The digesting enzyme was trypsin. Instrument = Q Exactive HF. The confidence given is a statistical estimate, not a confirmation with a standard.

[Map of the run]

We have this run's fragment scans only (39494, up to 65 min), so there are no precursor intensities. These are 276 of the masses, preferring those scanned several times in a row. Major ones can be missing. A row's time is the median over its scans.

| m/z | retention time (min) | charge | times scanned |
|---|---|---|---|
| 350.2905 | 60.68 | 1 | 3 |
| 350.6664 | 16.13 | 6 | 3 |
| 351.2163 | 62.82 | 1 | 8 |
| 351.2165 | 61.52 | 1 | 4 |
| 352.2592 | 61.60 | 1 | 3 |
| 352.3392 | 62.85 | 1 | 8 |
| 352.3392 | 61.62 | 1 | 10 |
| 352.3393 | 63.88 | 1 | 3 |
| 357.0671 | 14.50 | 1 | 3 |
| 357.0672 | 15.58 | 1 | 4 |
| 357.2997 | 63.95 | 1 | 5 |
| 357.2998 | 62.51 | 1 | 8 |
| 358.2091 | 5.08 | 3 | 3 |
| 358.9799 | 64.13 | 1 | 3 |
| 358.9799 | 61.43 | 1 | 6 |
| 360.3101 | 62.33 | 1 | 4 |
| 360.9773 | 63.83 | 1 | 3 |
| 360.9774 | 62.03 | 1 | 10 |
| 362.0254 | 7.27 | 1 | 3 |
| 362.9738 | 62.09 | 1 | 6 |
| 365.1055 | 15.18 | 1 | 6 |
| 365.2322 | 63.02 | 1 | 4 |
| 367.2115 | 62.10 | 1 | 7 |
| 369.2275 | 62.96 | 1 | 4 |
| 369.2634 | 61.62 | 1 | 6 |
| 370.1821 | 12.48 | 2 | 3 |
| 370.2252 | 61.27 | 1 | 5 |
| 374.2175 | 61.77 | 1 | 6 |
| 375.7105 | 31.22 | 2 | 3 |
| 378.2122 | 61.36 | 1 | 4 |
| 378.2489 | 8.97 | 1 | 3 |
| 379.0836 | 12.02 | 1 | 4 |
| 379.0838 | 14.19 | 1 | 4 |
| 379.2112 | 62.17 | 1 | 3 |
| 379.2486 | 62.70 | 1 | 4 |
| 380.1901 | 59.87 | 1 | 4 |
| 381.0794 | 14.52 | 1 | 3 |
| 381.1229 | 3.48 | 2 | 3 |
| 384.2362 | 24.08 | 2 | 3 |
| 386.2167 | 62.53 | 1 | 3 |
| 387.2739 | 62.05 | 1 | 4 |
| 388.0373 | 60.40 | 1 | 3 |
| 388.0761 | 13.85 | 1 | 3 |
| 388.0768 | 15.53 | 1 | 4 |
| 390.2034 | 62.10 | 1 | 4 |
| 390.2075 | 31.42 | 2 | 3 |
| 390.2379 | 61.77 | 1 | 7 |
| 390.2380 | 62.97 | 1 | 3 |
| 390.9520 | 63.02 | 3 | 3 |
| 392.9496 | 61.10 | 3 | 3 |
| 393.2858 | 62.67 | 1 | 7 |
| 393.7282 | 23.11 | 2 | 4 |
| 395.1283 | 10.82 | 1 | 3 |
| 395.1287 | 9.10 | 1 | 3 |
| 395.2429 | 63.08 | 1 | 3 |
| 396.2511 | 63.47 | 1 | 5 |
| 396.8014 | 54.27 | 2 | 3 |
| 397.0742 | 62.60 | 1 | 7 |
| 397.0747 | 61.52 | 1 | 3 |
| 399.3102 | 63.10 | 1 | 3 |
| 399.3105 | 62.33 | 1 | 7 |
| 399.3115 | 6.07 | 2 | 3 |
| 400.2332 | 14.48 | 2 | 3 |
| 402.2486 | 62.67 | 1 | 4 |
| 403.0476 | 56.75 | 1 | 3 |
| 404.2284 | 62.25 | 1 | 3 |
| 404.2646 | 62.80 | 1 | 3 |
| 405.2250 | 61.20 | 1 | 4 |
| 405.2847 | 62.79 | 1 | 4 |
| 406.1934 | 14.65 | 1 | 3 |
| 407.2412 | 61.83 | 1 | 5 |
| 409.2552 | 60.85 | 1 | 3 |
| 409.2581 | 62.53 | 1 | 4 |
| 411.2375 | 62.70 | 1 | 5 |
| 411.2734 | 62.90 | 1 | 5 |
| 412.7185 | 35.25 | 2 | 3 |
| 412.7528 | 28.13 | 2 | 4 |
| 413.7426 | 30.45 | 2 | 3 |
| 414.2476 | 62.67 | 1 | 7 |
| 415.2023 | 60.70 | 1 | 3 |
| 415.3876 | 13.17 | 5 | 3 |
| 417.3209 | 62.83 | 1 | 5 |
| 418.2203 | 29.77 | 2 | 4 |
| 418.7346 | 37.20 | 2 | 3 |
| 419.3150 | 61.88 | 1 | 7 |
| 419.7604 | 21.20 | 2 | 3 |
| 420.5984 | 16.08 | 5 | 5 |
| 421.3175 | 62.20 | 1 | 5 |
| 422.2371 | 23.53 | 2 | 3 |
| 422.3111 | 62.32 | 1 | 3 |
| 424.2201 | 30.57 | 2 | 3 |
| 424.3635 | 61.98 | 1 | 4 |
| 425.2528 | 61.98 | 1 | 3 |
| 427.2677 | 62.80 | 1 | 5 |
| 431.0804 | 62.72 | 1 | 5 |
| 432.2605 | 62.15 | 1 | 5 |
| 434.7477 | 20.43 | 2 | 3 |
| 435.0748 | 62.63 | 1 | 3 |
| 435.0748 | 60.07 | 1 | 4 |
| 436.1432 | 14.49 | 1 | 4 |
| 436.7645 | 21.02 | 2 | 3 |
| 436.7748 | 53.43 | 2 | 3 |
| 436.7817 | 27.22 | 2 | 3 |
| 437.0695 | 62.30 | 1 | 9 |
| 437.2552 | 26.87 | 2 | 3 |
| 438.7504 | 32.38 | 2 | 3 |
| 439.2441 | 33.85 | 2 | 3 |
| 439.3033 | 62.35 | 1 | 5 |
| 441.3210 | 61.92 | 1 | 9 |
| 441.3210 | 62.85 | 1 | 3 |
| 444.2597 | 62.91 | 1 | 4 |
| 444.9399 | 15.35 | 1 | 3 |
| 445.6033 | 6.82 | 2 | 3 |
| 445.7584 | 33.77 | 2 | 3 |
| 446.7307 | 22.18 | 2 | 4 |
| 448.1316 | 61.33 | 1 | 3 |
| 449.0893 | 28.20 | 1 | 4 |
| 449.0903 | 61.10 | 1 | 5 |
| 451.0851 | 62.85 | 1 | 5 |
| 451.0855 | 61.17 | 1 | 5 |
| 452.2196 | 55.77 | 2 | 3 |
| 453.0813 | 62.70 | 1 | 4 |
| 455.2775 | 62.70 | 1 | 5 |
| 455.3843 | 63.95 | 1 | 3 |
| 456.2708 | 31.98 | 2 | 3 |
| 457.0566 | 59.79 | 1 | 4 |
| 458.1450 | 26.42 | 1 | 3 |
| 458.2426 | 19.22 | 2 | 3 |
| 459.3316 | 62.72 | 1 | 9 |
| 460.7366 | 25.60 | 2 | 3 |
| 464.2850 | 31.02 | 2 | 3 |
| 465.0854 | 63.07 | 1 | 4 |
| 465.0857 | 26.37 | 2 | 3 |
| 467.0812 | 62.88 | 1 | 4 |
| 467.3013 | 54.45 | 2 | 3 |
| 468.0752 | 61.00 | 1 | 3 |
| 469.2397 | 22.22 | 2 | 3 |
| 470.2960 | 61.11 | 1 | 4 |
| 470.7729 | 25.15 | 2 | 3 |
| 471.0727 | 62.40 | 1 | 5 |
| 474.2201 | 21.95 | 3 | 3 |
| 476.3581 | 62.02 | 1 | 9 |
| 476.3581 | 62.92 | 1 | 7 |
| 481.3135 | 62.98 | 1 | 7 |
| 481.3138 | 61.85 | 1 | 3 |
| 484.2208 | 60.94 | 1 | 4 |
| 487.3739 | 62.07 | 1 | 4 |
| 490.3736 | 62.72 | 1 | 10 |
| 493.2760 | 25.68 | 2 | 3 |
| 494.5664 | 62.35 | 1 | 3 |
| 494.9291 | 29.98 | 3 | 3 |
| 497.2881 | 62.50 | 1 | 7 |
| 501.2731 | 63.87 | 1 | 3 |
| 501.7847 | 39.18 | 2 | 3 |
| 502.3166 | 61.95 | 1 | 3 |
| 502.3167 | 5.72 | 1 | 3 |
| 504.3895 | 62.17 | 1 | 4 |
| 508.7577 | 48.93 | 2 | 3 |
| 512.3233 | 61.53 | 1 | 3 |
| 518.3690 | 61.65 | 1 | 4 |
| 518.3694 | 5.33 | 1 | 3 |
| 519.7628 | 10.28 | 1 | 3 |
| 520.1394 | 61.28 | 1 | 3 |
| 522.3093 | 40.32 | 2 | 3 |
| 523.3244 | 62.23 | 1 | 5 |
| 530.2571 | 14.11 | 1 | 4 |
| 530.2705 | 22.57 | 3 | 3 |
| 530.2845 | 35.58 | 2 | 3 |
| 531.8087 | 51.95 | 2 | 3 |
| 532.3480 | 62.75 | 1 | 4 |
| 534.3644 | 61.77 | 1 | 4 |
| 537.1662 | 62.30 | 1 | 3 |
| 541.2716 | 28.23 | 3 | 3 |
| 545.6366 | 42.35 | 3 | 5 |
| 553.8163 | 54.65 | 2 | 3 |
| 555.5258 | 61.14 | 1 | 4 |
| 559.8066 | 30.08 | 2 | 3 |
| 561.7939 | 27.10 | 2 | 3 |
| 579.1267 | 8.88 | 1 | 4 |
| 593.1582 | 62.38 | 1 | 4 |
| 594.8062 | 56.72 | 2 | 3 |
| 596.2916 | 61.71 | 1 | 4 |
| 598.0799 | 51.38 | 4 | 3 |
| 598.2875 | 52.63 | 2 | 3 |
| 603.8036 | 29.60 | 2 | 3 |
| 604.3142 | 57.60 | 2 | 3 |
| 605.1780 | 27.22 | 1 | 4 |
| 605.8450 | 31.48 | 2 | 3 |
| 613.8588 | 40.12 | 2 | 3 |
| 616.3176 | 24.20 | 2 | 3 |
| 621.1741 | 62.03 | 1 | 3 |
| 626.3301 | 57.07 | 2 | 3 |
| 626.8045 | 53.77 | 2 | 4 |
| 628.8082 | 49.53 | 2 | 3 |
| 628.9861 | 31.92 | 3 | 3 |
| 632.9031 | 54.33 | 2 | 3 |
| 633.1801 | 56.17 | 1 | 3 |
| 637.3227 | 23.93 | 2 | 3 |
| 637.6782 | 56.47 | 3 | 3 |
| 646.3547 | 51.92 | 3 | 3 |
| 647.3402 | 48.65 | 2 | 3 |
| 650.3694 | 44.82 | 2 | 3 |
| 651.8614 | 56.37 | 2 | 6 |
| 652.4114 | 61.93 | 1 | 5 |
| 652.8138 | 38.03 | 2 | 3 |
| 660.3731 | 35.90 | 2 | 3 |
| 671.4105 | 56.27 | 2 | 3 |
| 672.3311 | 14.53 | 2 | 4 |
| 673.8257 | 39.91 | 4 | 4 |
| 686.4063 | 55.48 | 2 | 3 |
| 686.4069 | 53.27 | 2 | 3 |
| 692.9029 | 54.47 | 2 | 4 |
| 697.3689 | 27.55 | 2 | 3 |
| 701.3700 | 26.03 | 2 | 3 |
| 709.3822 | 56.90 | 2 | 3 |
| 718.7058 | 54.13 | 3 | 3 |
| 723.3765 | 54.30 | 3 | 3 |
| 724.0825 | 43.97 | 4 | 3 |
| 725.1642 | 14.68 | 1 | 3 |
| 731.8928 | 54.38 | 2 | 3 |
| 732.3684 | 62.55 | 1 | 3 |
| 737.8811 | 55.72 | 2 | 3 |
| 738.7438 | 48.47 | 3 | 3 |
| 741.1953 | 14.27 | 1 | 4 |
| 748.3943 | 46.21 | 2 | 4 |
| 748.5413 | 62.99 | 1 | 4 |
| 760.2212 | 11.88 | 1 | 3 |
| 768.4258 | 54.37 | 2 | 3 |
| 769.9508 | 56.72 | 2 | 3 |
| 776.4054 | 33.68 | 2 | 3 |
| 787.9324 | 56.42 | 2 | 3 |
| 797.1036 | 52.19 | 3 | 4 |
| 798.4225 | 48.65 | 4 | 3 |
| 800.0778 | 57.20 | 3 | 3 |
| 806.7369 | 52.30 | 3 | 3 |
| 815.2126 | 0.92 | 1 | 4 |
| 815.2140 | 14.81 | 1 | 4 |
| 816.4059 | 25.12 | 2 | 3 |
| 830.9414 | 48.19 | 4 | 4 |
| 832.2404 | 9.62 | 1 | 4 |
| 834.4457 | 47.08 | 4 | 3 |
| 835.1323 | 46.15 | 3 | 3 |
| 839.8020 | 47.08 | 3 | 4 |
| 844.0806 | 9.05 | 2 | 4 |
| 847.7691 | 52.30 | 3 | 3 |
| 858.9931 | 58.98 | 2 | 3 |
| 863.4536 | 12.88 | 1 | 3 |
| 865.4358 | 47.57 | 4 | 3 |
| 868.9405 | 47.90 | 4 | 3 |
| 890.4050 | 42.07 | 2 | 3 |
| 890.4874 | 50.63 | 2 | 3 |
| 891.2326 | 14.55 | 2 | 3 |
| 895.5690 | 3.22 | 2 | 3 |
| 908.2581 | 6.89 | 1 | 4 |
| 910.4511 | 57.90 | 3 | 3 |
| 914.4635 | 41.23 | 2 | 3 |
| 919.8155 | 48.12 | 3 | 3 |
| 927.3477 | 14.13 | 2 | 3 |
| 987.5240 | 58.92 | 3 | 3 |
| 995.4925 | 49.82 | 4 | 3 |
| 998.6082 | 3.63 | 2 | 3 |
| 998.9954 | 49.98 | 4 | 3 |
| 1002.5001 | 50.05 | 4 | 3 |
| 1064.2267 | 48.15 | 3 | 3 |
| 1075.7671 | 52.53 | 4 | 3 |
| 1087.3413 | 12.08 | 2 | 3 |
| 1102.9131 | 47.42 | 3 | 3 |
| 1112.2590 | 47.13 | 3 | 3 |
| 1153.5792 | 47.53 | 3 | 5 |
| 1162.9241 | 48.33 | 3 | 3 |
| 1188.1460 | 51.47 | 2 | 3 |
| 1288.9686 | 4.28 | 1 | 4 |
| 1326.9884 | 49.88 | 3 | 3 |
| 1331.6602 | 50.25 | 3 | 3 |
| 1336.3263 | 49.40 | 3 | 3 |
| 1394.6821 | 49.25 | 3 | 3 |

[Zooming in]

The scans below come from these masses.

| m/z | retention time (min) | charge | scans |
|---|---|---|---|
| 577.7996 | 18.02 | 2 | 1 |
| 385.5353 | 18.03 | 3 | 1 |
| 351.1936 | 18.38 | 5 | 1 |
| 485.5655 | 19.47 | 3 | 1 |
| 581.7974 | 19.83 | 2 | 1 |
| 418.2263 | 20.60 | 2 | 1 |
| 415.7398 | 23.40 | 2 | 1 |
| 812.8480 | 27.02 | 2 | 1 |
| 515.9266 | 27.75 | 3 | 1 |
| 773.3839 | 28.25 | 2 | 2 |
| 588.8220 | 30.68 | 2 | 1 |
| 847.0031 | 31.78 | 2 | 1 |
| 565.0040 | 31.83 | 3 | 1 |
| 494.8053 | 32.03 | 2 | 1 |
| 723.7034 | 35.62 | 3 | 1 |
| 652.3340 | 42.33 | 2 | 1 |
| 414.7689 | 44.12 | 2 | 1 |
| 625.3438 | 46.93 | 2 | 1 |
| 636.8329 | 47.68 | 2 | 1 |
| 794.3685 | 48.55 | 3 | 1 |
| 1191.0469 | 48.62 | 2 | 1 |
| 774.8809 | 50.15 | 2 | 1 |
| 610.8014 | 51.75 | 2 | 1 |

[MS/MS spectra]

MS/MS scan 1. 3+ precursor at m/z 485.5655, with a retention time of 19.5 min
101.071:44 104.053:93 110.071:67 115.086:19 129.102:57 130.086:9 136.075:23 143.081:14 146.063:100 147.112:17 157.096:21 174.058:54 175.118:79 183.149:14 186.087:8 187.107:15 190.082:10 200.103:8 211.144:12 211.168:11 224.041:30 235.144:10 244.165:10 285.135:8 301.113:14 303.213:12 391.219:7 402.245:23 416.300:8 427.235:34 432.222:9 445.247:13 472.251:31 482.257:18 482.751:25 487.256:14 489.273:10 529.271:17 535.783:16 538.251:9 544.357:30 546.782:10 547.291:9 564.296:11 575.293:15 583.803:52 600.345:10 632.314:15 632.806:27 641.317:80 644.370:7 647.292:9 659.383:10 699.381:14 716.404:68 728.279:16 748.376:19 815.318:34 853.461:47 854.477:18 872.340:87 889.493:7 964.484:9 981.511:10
ID: [Acetyl]-MDGQQHGDQLKR (prob. 99%)
Assigned peaks:
m/z 175.118: y1
m/z 303.213: y2
m/z 416.300: y3
m/z 544.357: y4
m/z 659.383: y5
m/z 716.404: y6
m/z 853.461: y7
m/z 427.235: y7++
m/z 981.511: y8
m/z 583.803: y10++
m/z 641.317: y11++
m/z 174.058: b1
m/z 699.381: y6-NH3
m/z 482.257: y8-H2O++
m/z 482.751: y8-NH3++
m/z 546.782: y9-NH3++
m/z 575.293: y10-NH3++
m/z 632.314: y11-H2O++
m/z 632.806: y11-NH3++
m/z 146.063: a1
m/z 186.087: int(GQ)
m/z 301.113: int(DGQ)
m/z 101.071: imm. Q
m/z 104.053: imm. M
m/z 110.071: imm. H

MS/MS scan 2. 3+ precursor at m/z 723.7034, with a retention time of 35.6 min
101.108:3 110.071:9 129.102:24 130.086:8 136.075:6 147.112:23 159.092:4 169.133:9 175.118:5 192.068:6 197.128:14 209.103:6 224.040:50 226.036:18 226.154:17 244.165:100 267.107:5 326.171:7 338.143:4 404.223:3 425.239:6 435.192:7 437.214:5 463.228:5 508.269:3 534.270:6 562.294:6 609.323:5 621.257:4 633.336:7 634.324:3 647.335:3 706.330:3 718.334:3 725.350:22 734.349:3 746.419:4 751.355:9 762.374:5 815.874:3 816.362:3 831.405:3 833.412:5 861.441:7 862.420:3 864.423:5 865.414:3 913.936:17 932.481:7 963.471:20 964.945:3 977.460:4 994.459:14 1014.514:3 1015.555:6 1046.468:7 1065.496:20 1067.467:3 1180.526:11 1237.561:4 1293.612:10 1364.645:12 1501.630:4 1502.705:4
ID: VPVEHALDAPYLADRYDPK (prob. 99%)
Assigned peaks:
m/z 147.112: y1
m/z 244.165: y2
m/z 864.423: y7
m/z 197.128: b2
m/z 425.239: b4
m/z 562.294: b5
m/z 633.336: b6
m/z 746.419: b7
m/z 861.441: b8
m/z 932.481: b9
m/z 963.471: b17++
m/z 129.102: y1-H2O
m/z 130.086: y1-NH3
m/z 226.154: y2-H2O
m/z 169.133: a2
m/z 326.171: int(PVE)
m/z 338.143: int(EHA)
m/z 437.214: int(VEHA)
m/z 463.228: int(PVEH)
m/z 534.270: int(PVEHA)
m/z 101.108: imm. K
m/z 110.071: imm. H
m/z 136.075: imm. Y

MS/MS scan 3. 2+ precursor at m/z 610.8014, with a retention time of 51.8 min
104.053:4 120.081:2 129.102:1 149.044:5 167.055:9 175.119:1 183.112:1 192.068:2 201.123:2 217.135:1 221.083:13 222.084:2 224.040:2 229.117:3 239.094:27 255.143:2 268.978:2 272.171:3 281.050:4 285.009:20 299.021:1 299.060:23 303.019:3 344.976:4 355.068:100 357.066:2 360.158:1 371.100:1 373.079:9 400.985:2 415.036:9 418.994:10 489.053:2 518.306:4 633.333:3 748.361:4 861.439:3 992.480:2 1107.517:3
ID: IDMLDDFVPR (prob. 90%)
Assigned peaks:
m/z 175.119: y1
m/z 272.171: y2
m/z 518.306: y4
m/z 633.333: y5
m/z 748.361: y6
m/z 861.439: y7
m/z 992.480: y8
m/z 1107.517: y9
m/z 229.117: b2
m/z 360.158: b3
m/z 255.143: y2-NH3
m/z 201.123: a2
m/z 104.053: imm. M
m/z 120.081: imm. F

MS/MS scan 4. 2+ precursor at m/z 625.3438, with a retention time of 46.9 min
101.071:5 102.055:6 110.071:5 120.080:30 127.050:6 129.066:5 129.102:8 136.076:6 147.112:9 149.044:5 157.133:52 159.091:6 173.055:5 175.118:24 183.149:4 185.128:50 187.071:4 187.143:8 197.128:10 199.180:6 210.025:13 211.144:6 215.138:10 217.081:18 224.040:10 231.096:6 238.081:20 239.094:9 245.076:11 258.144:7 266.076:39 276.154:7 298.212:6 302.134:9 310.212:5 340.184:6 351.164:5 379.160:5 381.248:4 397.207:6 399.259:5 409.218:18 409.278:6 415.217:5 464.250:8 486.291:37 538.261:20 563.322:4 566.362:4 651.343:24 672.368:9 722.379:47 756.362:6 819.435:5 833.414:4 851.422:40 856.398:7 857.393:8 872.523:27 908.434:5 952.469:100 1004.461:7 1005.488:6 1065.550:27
ID: ALITEALEYAR (prob. 99%)
Assigned peaks:
m/z 175.118: y1
m/z 409.218: y3
m/z 538.261: y4
m/z 651.343: y5
m/z 722.379: y6
m/z 851.422: y7
m/z 952.469: y8
m/z 1065.550: y9
m/z 185.128: b2
m/z 298.212: b3
m/z 399.259: b4
m/z 833.414: y7-H2O
m/z 381.248: b4-H2O
m/z 157.133: a2
m/z 187.143: int(IT-CO)
m/z 197.128: int(IT-H2O)
m/z 215.138: int(IT)
m/z 231.096: int(TE)
m/z 302.134: int(TEA)
m/z 415.217: int(ITEA)
m/z 102.055: imm. E
m/z 136.076: imm. Y

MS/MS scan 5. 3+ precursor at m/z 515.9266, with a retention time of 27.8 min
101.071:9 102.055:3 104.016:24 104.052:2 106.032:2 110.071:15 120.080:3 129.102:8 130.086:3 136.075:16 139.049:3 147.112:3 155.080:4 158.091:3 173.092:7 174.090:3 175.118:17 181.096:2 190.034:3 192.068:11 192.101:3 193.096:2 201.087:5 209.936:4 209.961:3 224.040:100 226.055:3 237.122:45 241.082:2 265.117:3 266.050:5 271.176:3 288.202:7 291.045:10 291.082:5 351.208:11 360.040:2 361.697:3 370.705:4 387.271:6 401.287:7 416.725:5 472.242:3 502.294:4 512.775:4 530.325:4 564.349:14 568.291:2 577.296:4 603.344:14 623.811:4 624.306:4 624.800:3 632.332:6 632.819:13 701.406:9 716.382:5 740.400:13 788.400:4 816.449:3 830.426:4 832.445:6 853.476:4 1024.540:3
ID: TYQEGNLHTDVLR (prob. 99%)
Assigned peaks:
m/z 175.118: y1
m/z 288.202: y2
m/z 387.271: y3
m/z 502.294: y4
m/z 603.344: y5
m/z 740.400: y6
m/z 370.705: y6++
m/z 853.476: y7
m/z 1024.540: y9
m/z 512.775: y9++
m/z 577.296: y10++
m/z 265.117: b2
m/z 158.091: y1-NH3
m/z 271.176: y2-NH3
m/z 361.697: y6-H2O++
m/z 568.291: y10-H2O++
m/z 632.332: y11-H2O++
m/z 632.819: y11-NH3++
m/z 237.122: a2
m/z 101.071: imm. Q
m/z 102.055: imm. E
m/z 110.071: imm. H
m/z 136.075: imm. Y
Looks chimeric with: AEMHYILR [z=2] - b2 201.087, y3 401.287, y4 564.349, y5 701.406, y6 832.445

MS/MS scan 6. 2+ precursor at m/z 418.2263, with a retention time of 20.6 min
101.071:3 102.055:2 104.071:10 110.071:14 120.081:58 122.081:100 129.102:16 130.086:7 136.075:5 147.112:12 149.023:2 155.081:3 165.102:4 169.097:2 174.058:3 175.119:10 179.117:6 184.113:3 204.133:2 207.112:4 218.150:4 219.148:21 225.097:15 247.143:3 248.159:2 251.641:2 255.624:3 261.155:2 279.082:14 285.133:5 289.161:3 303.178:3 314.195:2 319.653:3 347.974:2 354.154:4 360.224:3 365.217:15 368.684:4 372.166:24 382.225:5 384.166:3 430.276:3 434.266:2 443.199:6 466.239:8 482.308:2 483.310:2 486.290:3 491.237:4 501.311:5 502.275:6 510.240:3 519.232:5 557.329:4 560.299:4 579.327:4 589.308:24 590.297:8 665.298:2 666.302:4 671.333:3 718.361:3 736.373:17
ID: VFSHFAK (prob. 99%)
Assigned peaks:
m/z 147.112: y1
m/z 218.150: y2
m/z 365.217: y3
m/z 502.275: y4
m/z 251.641: y4++
m/z 589.308: y5
m/z 736.373: y6
m/z 247.143: b2
m/z 129.102: y1-H2O
m/z 130.086: y1-NH3
m/z 718.361: y6-H2O
m/z 671.333: b6-H2O
m/z 219.148: a2
m/z 354.154: int(FSH-H2O)
m/z 372.166: int(FSH)
m/z 443.199: int(SHFA)
m/z 519.232: int(FSHF)
m/z 110.071: imm. H
m/z 120.081: imm. F

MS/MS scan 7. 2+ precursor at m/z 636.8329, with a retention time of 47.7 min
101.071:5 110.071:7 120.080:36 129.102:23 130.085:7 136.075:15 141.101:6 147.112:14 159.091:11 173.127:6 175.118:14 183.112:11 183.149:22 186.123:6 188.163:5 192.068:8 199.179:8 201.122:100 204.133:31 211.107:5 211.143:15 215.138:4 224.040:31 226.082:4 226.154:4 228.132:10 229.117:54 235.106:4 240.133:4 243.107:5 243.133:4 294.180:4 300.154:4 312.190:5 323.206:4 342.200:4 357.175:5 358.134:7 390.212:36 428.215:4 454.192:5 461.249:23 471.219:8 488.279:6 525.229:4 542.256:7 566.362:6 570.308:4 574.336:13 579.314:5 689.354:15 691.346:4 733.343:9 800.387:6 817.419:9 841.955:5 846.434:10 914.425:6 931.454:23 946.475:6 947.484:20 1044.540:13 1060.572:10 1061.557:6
ID: DLPPRHTHSGR (prob. 50%)
Assigned peaks:
m/z 175.118: y1
m/z 947.484: y8
m/z 1044.540: y9
m/z 229.117: b2
m/z 579.314: b5
m/z 817.419: b7
m/z 570.308: y10-H2O++
m/z 211.107: b2-H2O
m/z 800.387: b7-NH3
m/z 201.122: a2
m/z 110.071: imm. H

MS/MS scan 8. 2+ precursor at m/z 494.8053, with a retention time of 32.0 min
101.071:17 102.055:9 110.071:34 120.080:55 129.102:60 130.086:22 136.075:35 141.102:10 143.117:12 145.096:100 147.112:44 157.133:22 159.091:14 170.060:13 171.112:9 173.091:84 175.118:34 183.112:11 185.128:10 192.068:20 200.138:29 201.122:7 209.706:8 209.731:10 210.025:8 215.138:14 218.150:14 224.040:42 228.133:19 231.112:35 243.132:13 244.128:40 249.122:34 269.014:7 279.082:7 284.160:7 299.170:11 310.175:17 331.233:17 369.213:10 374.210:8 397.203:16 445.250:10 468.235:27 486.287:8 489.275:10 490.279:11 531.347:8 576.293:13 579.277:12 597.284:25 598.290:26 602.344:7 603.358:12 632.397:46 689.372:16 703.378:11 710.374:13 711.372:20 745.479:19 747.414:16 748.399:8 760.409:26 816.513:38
ID: not identified

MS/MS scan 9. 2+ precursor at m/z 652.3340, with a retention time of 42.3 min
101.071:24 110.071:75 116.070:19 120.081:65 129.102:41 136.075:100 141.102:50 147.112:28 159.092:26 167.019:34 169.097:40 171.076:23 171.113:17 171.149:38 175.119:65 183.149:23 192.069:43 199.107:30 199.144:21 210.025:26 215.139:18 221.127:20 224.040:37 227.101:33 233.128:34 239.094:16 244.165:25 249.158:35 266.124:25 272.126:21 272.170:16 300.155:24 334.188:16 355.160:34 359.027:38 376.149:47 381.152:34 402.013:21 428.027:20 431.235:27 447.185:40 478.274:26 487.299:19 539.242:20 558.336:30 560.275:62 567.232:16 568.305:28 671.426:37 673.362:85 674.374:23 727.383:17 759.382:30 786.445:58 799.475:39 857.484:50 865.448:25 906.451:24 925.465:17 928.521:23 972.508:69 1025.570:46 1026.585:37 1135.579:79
ID: APYDALIEAANR (prob. 99%)
Assigned peaks:
m/z 175.119: y1
m/z 431.235: y4
m/z 560.275: y5
m/z 673.362: y6
m/z 786.445: y7
m/z 857.484: y8
m/z 972.508: y9
m/z 1135.579: y10
m/z 169.097: b2
m/z 447.185: b4
m/z 141.102: a2
m/z 272.126: int(EAA)
m/z 300.155: int(DAL)
m/z 376.149: int(PYD)
m/z 136.075: imm. Y

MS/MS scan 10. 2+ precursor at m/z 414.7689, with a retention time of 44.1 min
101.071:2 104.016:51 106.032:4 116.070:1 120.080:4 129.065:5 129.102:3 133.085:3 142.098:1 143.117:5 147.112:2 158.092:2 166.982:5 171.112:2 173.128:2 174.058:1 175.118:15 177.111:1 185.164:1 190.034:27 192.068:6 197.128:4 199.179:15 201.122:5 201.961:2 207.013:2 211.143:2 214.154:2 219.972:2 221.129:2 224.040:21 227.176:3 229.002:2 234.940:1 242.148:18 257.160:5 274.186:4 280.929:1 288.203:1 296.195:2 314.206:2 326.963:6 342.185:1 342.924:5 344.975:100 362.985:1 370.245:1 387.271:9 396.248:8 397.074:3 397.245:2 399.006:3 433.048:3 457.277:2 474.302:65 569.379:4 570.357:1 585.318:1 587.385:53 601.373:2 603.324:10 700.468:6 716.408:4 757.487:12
ID: QLISIVR (prob. 98%)
Assigned peaks:
m/z 175.118: y1
m/z 274.186: y2
m/z 387.271: y3
m/z 474.302: y4
m/z 587.385: y5
m/z 700.468: y6
m/z 242.148: b2
m/z 158.092: y1-NH3
m/z 257.160: y2-NH3
m/z 370.245: y3-NH3
m/z 457.277: y4-NH3
m/z 569.379: y5-H2O
m/z 570.357: y5-NH3
m/z 101.071: a1
m/z 214.154: a2
m/z 296.195: int(LIS-H2O)
m/z 314.206: int(LIS)

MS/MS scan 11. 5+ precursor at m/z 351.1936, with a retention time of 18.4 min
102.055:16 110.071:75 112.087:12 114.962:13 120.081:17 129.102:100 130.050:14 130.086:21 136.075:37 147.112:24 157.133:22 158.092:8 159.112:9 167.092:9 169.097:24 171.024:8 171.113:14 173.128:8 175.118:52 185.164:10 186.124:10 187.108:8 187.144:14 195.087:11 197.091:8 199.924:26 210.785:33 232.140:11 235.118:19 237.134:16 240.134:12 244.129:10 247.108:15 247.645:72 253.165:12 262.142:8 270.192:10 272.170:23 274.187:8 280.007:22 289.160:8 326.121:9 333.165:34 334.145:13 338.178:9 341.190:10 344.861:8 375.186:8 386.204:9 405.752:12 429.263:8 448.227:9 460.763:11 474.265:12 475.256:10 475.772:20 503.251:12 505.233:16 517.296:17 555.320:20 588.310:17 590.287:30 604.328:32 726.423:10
ID: unidentified

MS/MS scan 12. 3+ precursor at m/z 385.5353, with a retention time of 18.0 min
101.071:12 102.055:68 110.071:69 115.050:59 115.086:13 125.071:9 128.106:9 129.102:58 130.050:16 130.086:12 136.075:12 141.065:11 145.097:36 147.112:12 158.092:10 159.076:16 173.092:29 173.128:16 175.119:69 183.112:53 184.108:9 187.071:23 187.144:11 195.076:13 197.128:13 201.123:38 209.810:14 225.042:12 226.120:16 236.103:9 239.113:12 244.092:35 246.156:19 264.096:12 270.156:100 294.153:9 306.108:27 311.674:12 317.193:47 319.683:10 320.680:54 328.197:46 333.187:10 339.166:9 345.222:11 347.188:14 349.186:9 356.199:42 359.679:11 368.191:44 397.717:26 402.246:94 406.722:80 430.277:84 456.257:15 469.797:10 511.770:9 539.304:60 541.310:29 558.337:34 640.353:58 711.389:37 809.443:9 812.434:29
ID: GGEVTATHGGLR (prob. 99%)
Assigned peaks:
m/z 175.119: y1
m/z 345.222: y3
m/z 402.246: y4
m/z 539.304: y5
m/z 270.156: y5++
m/z 640.353: y6
m/z 320.680: y6++
m/z 711.389: y7
m/z 356.199: y7++
m/z 812.434: y8
m/z 406.722: y8++
m/z 456.257: y9++
m/z 115.050: b2
m/z 244.092: b3
m/z 158.092: y1-NH3
m/z 328.197: y3-NH3
m/z 311.674: y6-H2O++
m/z 397.717: y8-H2O++
m/z 511.770: y10-H2O++
m/z 145.097: int(TA-CO)
m/z 159.076: int(GE-CO)
m/z 173.092: int(TA)
m/z 173.128: int(VT-CO)
m/z 183.112: int(VT-H2O)
m/z 187.071: int(GE)
m/z 201.123: int(VT)
m/z 239.113: int(TH)
m/z 102.055: imm. E
m/z 110.071: imm. H

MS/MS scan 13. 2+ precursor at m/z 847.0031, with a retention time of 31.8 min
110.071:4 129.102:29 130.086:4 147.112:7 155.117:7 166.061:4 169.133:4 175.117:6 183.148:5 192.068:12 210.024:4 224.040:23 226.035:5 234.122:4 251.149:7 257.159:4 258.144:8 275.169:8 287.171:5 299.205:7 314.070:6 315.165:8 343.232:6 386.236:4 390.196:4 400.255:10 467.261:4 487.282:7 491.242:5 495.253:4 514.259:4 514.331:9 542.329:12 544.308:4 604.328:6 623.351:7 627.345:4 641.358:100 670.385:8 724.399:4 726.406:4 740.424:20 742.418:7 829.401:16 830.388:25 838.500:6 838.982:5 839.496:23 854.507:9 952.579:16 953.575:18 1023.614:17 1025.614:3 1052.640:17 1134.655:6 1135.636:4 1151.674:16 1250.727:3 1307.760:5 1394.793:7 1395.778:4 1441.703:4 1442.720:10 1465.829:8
ID: KVASGVQAIVVPGSGPVK (prob. 99%)
Assigned peaks:
m/z 147.112: y1
m/z 343.232: y3
m/z 400.255: y4
m/z 487.282: y5
m/z 544.308: y6
m/z 641.358: y7
m/z 740.424: y8
m/z 839.496: y9
m/z 952.579: y10
m/z 1023.614: y11
m/z 1151.674: y12
m/z 1250.727: y13
m/z 1307.760: y14
m/z 1394.793: y15
m/z 1465.829: y16
m/z 299.205: b3
m/z 386.236: b4
m/z 542.329: b6
m/z 670.385: b7
m/z 854.507: b9
m/z 953.575: b10
m/z 1052.640: b11
m/z 129.102: y1-H2O
m/z 130.086: y1-NH3
m/z 623.351: y7-H2O
m/z 1134.655: y12-NH3
m/z 724.399: b8-NH3
m/z 514.331: a6
m/z 258.144: int(VAS)
m/z 315.165: int(VASG)
m/z 495.253: int(PGSGPV)

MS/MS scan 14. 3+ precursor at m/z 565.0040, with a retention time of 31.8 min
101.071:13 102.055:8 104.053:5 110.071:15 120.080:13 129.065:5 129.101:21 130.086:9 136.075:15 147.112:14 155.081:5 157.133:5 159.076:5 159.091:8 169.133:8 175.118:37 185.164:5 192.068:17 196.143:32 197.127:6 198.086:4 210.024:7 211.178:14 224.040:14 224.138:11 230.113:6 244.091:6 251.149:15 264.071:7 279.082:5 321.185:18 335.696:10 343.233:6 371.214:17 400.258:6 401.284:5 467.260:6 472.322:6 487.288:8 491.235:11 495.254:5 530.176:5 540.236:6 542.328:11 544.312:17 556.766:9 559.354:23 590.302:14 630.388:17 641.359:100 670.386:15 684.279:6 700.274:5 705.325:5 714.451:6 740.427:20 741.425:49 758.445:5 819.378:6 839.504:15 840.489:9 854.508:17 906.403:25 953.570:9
Same neutral mass as scan 13, in a different charge state and at about the same time. Shared peaks include that scan's y1, y3, y4, y5, y6, y7, y8 and y9.
ID: KVASGVQAIVVPGSGPVK (prob. 99%)
Assigned peaks:
m/z 147.112: y1
m/z 343.233: y3
m/z 400.258: y4
m/z 487.288: y5
m/z 544.312: y6
m/z 641.359: y7
m/z 321.185: y7++
m/z 740.427: y8
m/z 839.504: y9
m/z 542.328: b6
m/z 670.386: b7
m/z 335.696: b7++
m/z 741.425: b8
m/z 371.214: b8++
m/z 854.508: b9
m/z 953.570: b10
m/z 129.101: y1-H2O
m/z 130.086: y1-NH3
m/z 155.081: int(PG)
m/z 159.076: int(AS)
m/z 169.133: int(VP-CO)
m/z 197.127: int(VP)
m/z 495.254: int(PGSGPV)
m/z 101.071: imm. Q

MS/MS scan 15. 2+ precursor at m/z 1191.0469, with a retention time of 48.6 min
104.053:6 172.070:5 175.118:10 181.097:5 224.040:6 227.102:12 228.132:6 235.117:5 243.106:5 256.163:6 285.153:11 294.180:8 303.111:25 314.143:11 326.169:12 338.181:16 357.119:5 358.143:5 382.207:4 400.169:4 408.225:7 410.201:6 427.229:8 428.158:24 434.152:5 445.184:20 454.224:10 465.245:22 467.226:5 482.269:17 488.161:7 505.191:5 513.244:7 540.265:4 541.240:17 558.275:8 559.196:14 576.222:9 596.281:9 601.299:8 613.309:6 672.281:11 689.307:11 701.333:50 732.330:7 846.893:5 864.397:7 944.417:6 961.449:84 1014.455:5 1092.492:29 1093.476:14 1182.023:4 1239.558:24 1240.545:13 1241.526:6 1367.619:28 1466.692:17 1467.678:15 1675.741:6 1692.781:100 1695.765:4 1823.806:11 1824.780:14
ID: AAINGMMPEVQFMPYPHEYR (prob. 99%)
Assigned peaks:
m/z 175.118: y1
m/z 338.181: y2
m/z 467.226: y3
m/z 701.333: y5
m/z 864.397: y6
m/z 961.449: y7
m/z 1092.492: y8
m/z 1239.558: y9
m/z 1367.619: y10
m/z 1466.692: y11
m/z 1692.781: y13
m/z 846.893: y13++
m/z 1823.806: y14
m/z 256.163: b3
m/z 427.229: b5
m/z 558.275: b6
m/z 689.307: b7
m/z 944.417: y7-NH3
m/z 1675.741: y13-NH3
m/z 410.201: b5-NH3
m/z 540.265: b6-H2O
m/z 541.240: b6-NH3
m/z 672.281: b7-NH3
m/z 1182.023: p-H2O++
m/z 172.070: int(NG)
m/z 227.102: int(PE)
m/z 228.132: int(IN)
m/z 235.117: int(PH)
m/z 285.153: int(ING)
m/z 303.111: int(NGM)
m/z 326.169: int(PEV)
m/z 358.143: int(MPE)
m/z 434.152: int(NGMM)
m/z 601.299: int(PEVQF)
m/z 104.053: imm. M

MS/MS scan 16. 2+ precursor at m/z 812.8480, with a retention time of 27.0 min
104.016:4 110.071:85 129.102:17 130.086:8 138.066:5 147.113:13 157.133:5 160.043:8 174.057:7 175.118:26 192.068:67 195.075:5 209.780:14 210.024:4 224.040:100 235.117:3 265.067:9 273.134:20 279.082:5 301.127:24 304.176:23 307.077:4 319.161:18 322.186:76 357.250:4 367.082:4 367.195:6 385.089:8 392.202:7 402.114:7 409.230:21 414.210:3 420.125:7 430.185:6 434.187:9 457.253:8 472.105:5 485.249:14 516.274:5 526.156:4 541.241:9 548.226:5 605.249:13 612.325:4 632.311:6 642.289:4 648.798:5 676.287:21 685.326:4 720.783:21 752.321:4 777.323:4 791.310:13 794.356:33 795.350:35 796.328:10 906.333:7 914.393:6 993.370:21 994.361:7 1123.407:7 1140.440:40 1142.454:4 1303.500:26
ID: ALHYFSDDAGNDGDK (prob. 99%)
Assigned peaks:
m/z 147.113: y1
m/z 319.161: y3
m/z 434.187: y4
m/z 548.226: y5
m/z 605.249: y6
m/z 676.287: y7
m/z 791.310: y8
m/z 906.333: y9
m/z 993.370: y10
m/z 1140.440: y11
m/z 1303.500: y12
m/z 720.783: y13++
m/z 777.323: y14++
m/z 322.186: b3
m/z 485.249: b4
m/z 632.311: b5
m/z 129.102: y1-H2O
m/z 130.086: y1-NH3
m/z 1123.407: y11-NH3
m/z 304.176: b3-H2O
m/z 157.133: a2
m/z 457.253: a4
m/z 273.134: int(HY-CO)
m/z 301.127: int(HY)
m/z 414.210: int(LHY)
m/z 110.071: imm. H

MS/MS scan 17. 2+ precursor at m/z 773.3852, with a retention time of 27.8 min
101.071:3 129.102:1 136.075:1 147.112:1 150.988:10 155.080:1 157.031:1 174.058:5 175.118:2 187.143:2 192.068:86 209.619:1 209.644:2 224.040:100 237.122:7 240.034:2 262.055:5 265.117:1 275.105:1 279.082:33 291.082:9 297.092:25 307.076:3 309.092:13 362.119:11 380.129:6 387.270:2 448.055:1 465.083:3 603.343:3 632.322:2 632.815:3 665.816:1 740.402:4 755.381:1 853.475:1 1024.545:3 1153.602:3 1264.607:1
The same neutral mass as scan 5, at another charge and at about the same time. The peaks in common include scan 5's b2, y1, y3, y5, y6 and y9.
ID: TYQEGNLHTDVLR (prob. 90%)
Assigned peaks:
m/z 175.118: y1
m/z 387.270: y3
m/z 603.343: y5
m/z 740.402: y6
m/z 1024.545: y9
m/z 1153.602: y10
m/z 265.117: b2
m/z 632.322: y11-H2O++
m/z 632.815: y11-NH3++
m/z 237.122: a2
m/z 101.071: imm. Q
m/z 136.075: imm. Y

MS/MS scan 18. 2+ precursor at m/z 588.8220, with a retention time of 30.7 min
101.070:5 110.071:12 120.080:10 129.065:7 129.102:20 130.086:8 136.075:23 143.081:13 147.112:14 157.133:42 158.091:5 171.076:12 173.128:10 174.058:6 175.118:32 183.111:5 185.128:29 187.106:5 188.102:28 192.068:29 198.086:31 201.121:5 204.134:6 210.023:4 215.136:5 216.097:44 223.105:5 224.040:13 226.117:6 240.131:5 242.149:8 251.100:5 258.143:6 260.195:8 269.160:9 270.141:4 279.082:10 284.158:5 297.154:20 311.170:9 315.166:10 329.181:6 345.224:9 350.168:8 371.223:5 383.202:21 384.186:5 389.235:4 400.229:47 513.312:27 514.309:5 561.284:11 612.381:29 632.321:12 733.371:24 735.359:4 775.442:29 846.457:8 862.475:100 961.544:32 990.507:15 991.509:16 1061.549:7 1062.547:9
ID: NTVSYVIPQR (prob. 99%)
Assigned peaks:
m/z 175.118: y1
m/z 400.229: y3
m/z 513.312: y4
m/z 612.381: y5
m/z 775.442: y6
m/z 862.475: y7
m/z 961.544: y8
m/z 216.097: b2
m/z 315.166: b3
m/z 158.091: y1-NH3
m/z 383.202: y3-NH3
m/z 198.086: b2-H2O
m/z 297.154: b3-H2O
m/z 384.186: b4-H2O
m/z 188.102: a2
m/z 173.128: int(TV-CO)
m/z 183.111: int(TV-H2O)
m/z 187.106: int(VS)
m/z 201.121: int(TV)
m/z 223.105: int(SY-CO)
m/z 226.117: int(PQ)
m/z 251.100: int(SY)
m/z 350.168: int(VSY)
m/z 101.070: imm. Q
m/z 136.075: imm. Y
Looks chimeric with: LAGSLTAGDELK [z=2] - y1 147.112, b2 185.128, b3 242.149, y2 260.195, b4 329.181, y3 389.235, y5 561.284, y6 632.321, y7 733.371, y8 846.457, y10 990.507, y11 1061.549

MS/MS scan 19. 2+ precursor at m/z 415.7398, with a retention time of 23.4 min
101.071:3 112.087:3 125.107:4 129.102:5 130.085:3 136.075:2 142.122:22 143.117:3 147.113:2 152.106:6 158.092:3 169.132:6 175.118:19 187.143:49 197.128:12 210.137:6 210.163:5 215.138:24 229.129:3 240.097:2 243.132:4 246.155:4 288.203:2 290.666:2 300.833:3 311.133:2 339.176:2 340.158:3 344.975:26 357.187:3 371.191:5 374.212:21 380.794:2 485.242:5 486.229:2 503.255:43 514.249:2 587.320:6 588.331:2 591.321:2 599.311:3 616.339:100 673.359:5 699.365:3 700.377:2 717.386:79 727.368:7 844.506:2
ID: ITLEQAR (prob. 98%)
Assigned peaks:
m/z 175.118: y1
m/z 246.155: y2
m/z 374.212: y3
m/z 503.255: y4
m/z 616.339: y5
m/z 717.386: y6
m/z 215.138: b2
m/z 158.092: y1-NH3
m/z 229.129: y2-NH3
m/z 357.187: y3-NH3
m/z 485.242: y4-H2O
m/z 486.229: y4-NH3
m/z 599.311: y5-NH3
m/z 197.128: b2-H2O
m/z 187.143: a2
m/z 243.132: int(LE)
m/z 371.191: int(LEQ)
m/z 101.071: imm. Q
m/z 112.087: imm. R-NH3

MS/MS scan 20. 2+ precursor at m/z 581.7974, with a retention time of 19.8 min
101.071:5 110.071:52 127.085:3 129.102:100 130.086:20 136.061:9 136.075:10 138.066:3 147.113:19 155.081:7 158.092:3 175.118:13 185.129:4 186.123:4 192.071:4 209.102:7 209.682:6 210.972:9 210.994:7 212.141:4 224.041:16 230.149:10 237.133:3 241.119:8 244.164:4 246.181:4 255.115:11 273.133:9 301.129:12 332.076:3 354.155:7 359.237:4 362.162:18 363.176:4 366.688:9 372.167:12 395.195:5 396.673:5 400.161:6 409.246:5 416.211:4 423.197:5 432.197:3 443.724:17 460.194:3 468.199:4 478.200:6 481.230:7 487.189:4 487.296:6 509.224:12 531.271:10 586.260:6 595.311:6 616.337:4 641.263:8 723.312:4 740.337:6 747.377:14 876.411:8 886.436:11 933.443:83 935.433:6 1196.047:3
ID: TKGEMEQALR (prob. 99%)
Assigned peaks:
m/z 175.118: y1
m/z 359.237: y3
m/z 487.296: y4
m/z 616.337: y5
m/z 747.377: y6
m/z 876.411: y7
m/z 933.443: y8
m/z 531.271: y9++
m/z 230.149: b2
m/z 416.211: b4
m/z 158.092: y1-NH3
m/z 212.141: b2-H2O
m/z 101.071: imm. Q

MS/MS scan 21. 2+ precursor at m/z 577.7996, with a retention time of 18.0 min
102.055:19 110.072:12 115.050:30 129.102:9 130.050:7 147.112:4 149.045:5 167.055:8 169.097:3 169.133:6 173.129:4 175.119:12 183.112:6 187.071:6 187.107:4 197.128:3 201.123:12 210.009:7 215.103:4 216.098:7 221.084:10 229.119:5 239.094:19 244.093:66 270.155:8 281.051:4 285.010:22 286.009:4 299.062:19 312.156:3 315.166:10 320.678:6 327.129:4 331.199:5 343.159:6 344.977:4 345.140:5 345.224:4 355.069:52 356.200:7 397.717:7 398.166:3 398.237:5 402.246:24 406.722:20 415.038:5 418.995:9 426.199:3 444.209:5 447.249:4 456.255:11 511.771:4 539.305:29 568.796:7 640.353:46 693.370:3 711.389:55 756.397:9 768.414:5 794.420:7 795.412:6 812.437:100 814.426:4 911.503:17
The same neutral mass as scan 12, in a different charge state and at about the same time. The peaks in common include that scan's y5, y6, y6++, y7, y7++, y8, y8++ and y9++.
ID: GGEVTATHGGLR (prob. 99%)
Assigned peaks:
m/z 175.119: y1
m/z 345.224: y3
m/z 402.246: y4
m/z 539.305: y5
m/z 640.353: y6
m/z 320.678: y6++
m/z 711.389: y7
m/z 356.200: y7++
m/z 812.437: y8
m/z 406.722: y8++
m/z 911.503: y9
m/z 456.255: y9++
m/z 115.050: b2
m/z 244.093: b3
m/z 343.159: b4
m/z 444.209: b5
m/z 794.420: y8-H2O
m/z 795.412: y8-NH3
m/z 397.717: y8-H2O++
m/z 447.249: y9-H2O++
m/z 511.771: y10-H2O++
m/z 426.199: b5-H2O
m/z 216.098: a3
m/z 315.166: a4
m/z 568.796: p-H2O++
m/z 173.129: int(VT-CO)
m/z 183.112: int(VT-H2O)
m/z 187.071: int(GE)
m/z 201.123: int(VT)
m/z 229.119: int(EV)
m/z 102.055: imm. E
m/z 110.072: imm. H

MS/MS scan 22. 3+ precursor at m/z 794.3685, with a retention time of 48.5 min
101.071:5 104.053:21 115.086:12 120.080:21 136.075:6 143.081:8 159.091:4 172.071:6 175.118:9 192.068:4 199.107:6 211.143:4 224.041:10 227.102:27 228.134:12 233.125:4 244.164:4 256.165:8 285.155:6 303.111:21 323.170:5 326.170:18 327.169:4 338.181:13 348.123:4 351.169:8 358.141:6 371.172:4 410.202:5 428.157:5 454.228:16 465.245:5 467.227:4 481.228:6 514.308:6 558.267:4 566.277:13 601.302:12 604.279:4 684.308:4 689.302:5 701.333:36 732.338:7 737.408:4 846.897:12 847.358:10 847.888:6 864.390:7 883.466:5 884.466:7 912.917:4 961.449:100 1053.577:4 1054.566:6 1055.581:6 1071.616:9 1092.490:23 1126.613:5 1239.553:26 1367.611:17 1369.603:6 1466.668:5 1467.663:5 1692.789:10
Same neutral mass as scan 15, in a different charge state and at about the same time. Shared peaks include scan 15's y6, y7, y8, y9, y10, y11, y13 and y13++.
ID: AAINGMMPEVQFMPYPHEYR (prob. 99%)
Assigned peaks:
m/z 175.118: y1
m/z 338.181: y2
m/z 467.227: y3
m/z 604.279: y4
m/z 701.333: y5
m/z 351.169: y5++
m/z 864.390: y6
m/z 961.449: y7
m/z 481.228: y7++
m/z 1092.490: y8
m/z 1239.553: y9
m/z 1367.611: y10
m/z 684.308: y10++
m/z 1466.668: y11
m/z 1692.789: y13
m/z 846.897: y13++
m/z 143.081: b2
m/z 256.165: b3
m/z 558.267: b6
m/z 689.302: b7
m/z 847.358: y6-NH3
m/z 410.202: b5-NH3
m/z 115.086: a2
m/z 172.071: int(NG)
m/z 199.107: int(PE-CO)
m/z 227.102: int(PE)
m/z 228.134: int(IN)
m/z 285.155: int(ING)
m/z 303.111: int(NGM)
m/z 326.170: int(PEV)
m/z 358.141: int(MPE)
m/z 454.228: int(PEVQ)
m/z 732.338: int(PEVQFM)
m/z 101.071: imm. Q
m/z 104.053: imm. M
m/z 120.080: imm. F
m/z 136.075: imm. Y
m/z 1467.663: y11 M+1

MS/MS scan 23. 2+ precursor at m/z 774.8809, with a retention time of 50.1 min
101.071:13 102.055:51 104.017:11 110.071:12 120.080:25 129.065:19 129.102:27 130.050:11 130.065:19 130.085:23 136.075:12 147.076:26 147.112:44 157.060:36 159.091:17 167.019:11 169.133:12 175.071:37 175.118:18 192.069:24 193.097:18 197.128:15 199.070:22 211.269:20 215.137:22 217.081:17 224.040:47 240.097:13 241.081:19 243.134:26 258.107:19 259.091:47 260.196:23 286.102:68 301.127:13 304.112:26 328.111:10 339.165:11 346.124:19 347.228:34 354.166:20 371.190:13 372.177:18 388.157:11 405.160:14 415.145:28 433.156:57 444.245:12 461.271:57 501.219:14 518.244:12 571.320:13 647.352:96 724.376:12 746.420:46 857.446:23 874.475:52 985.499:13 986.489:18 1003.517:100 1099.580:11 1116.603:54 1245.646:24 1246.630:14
ID: SSEELEQVWNSIK (prob. 99%)
Assigned peaks:
m/z 147.112: y1
m/z 260.196: y2
m/z 347.228: y3
m/z 461.271: y4
m/z 647.352: y5
m/z 746.420: y6
m/z 874.475: y7
m/z 1003.517: y8
m/z 1116.603: y9
m/z 1245.646: y10
m/z 175.071: b2
m/z 304.112: b3
m/z 433.156: b4
m/z 129.102: y1-H2O
m/z 130.085: y1-NH3
m/z 444.245: y4-NH3
m/z 857.446: y7-NH3
m/z 985.499: y8-H2O
m/z 986.489: y8-NH3
m/z 1099.580: y9-NH3
m/z 157.060: b2-H2O
m/z 286.102: b3-H2O
m/z 415.145: b4-H2O
m/z 147.076: a2
m/z 405.160: a4
m/z 199.070: int(SE-H2O)
m/z 215.137: int(EL-CO)
m/z 217.081: int(SE)
m/z 240.097: int(EQ-H2O)
m/z 241.081: int(EE-H2O)
m/z 243.134: int(EL)
m/z 258.107: int(EQ)
m/z 259.091: int(EE)
m/z 301.127: int(WN)
m/z 328.111: int(SEE-H2O)
m/z 346.124: int(SEE)
m/z 354.166: int(EEL-H2O)
m/z 371.190: int(LEQ)
m/z 372.177: int(EEL)
m/z 501.219: int(EELE)
m/z 101.071: imm. Q
m/z 102.055: imm. E
m/z 159.091: imm. W

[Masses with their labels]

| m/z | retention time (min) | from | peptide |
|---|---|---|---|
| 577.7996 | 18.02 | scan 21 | GGEVTATHGGLR |
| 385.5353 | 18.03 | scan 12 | GGEVTATHGGLR |
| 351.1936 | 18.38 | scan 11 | unknown |
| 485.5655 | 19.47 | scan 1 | [Acetyl]-MDGQQHGDQLKR |
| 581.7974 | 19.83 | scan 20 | TKGEMEQALR |
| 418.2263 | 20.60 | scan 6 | VFSHFAK |
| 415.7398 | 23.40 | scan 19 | ITLEQAR |
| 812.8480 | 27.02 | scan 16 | ALHYFSDDAGNDGDK |
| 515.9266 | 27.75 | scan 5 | TYQEGNLHTDVLR |
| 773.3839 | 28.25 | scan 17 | TYQEGNLHTDVLR |
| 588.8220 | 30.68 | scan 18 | NTVSYVIPQR |
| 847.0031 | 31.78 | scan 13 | KVASGVQAIVVPGSGPVK |
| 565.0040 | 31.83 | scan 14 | KVASGVQAIVVPGSGPVK |
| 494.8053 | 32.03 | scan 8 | unknown |
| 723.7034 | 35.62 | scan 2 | VPVEHALDAPYLADRYDPK |
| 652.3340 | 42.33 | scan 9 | APYDALIEAANR |
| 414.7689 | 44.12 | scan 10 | QLISIVR |
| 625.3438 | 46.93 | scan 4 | ALITEALEYAR |
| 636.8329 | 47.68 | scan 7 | DLPPRHTHSGR (uncertain) |
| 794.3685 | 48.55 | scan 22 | AAINGMMPEVQFMPYPHEYR |
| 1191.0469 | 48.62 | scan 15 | AAINGMMPEVQFMPYPHEYR |
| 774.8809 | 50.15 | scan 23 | SSEELEQVWNSIK |
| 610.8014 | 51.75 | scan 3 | IDMLDDFVPR |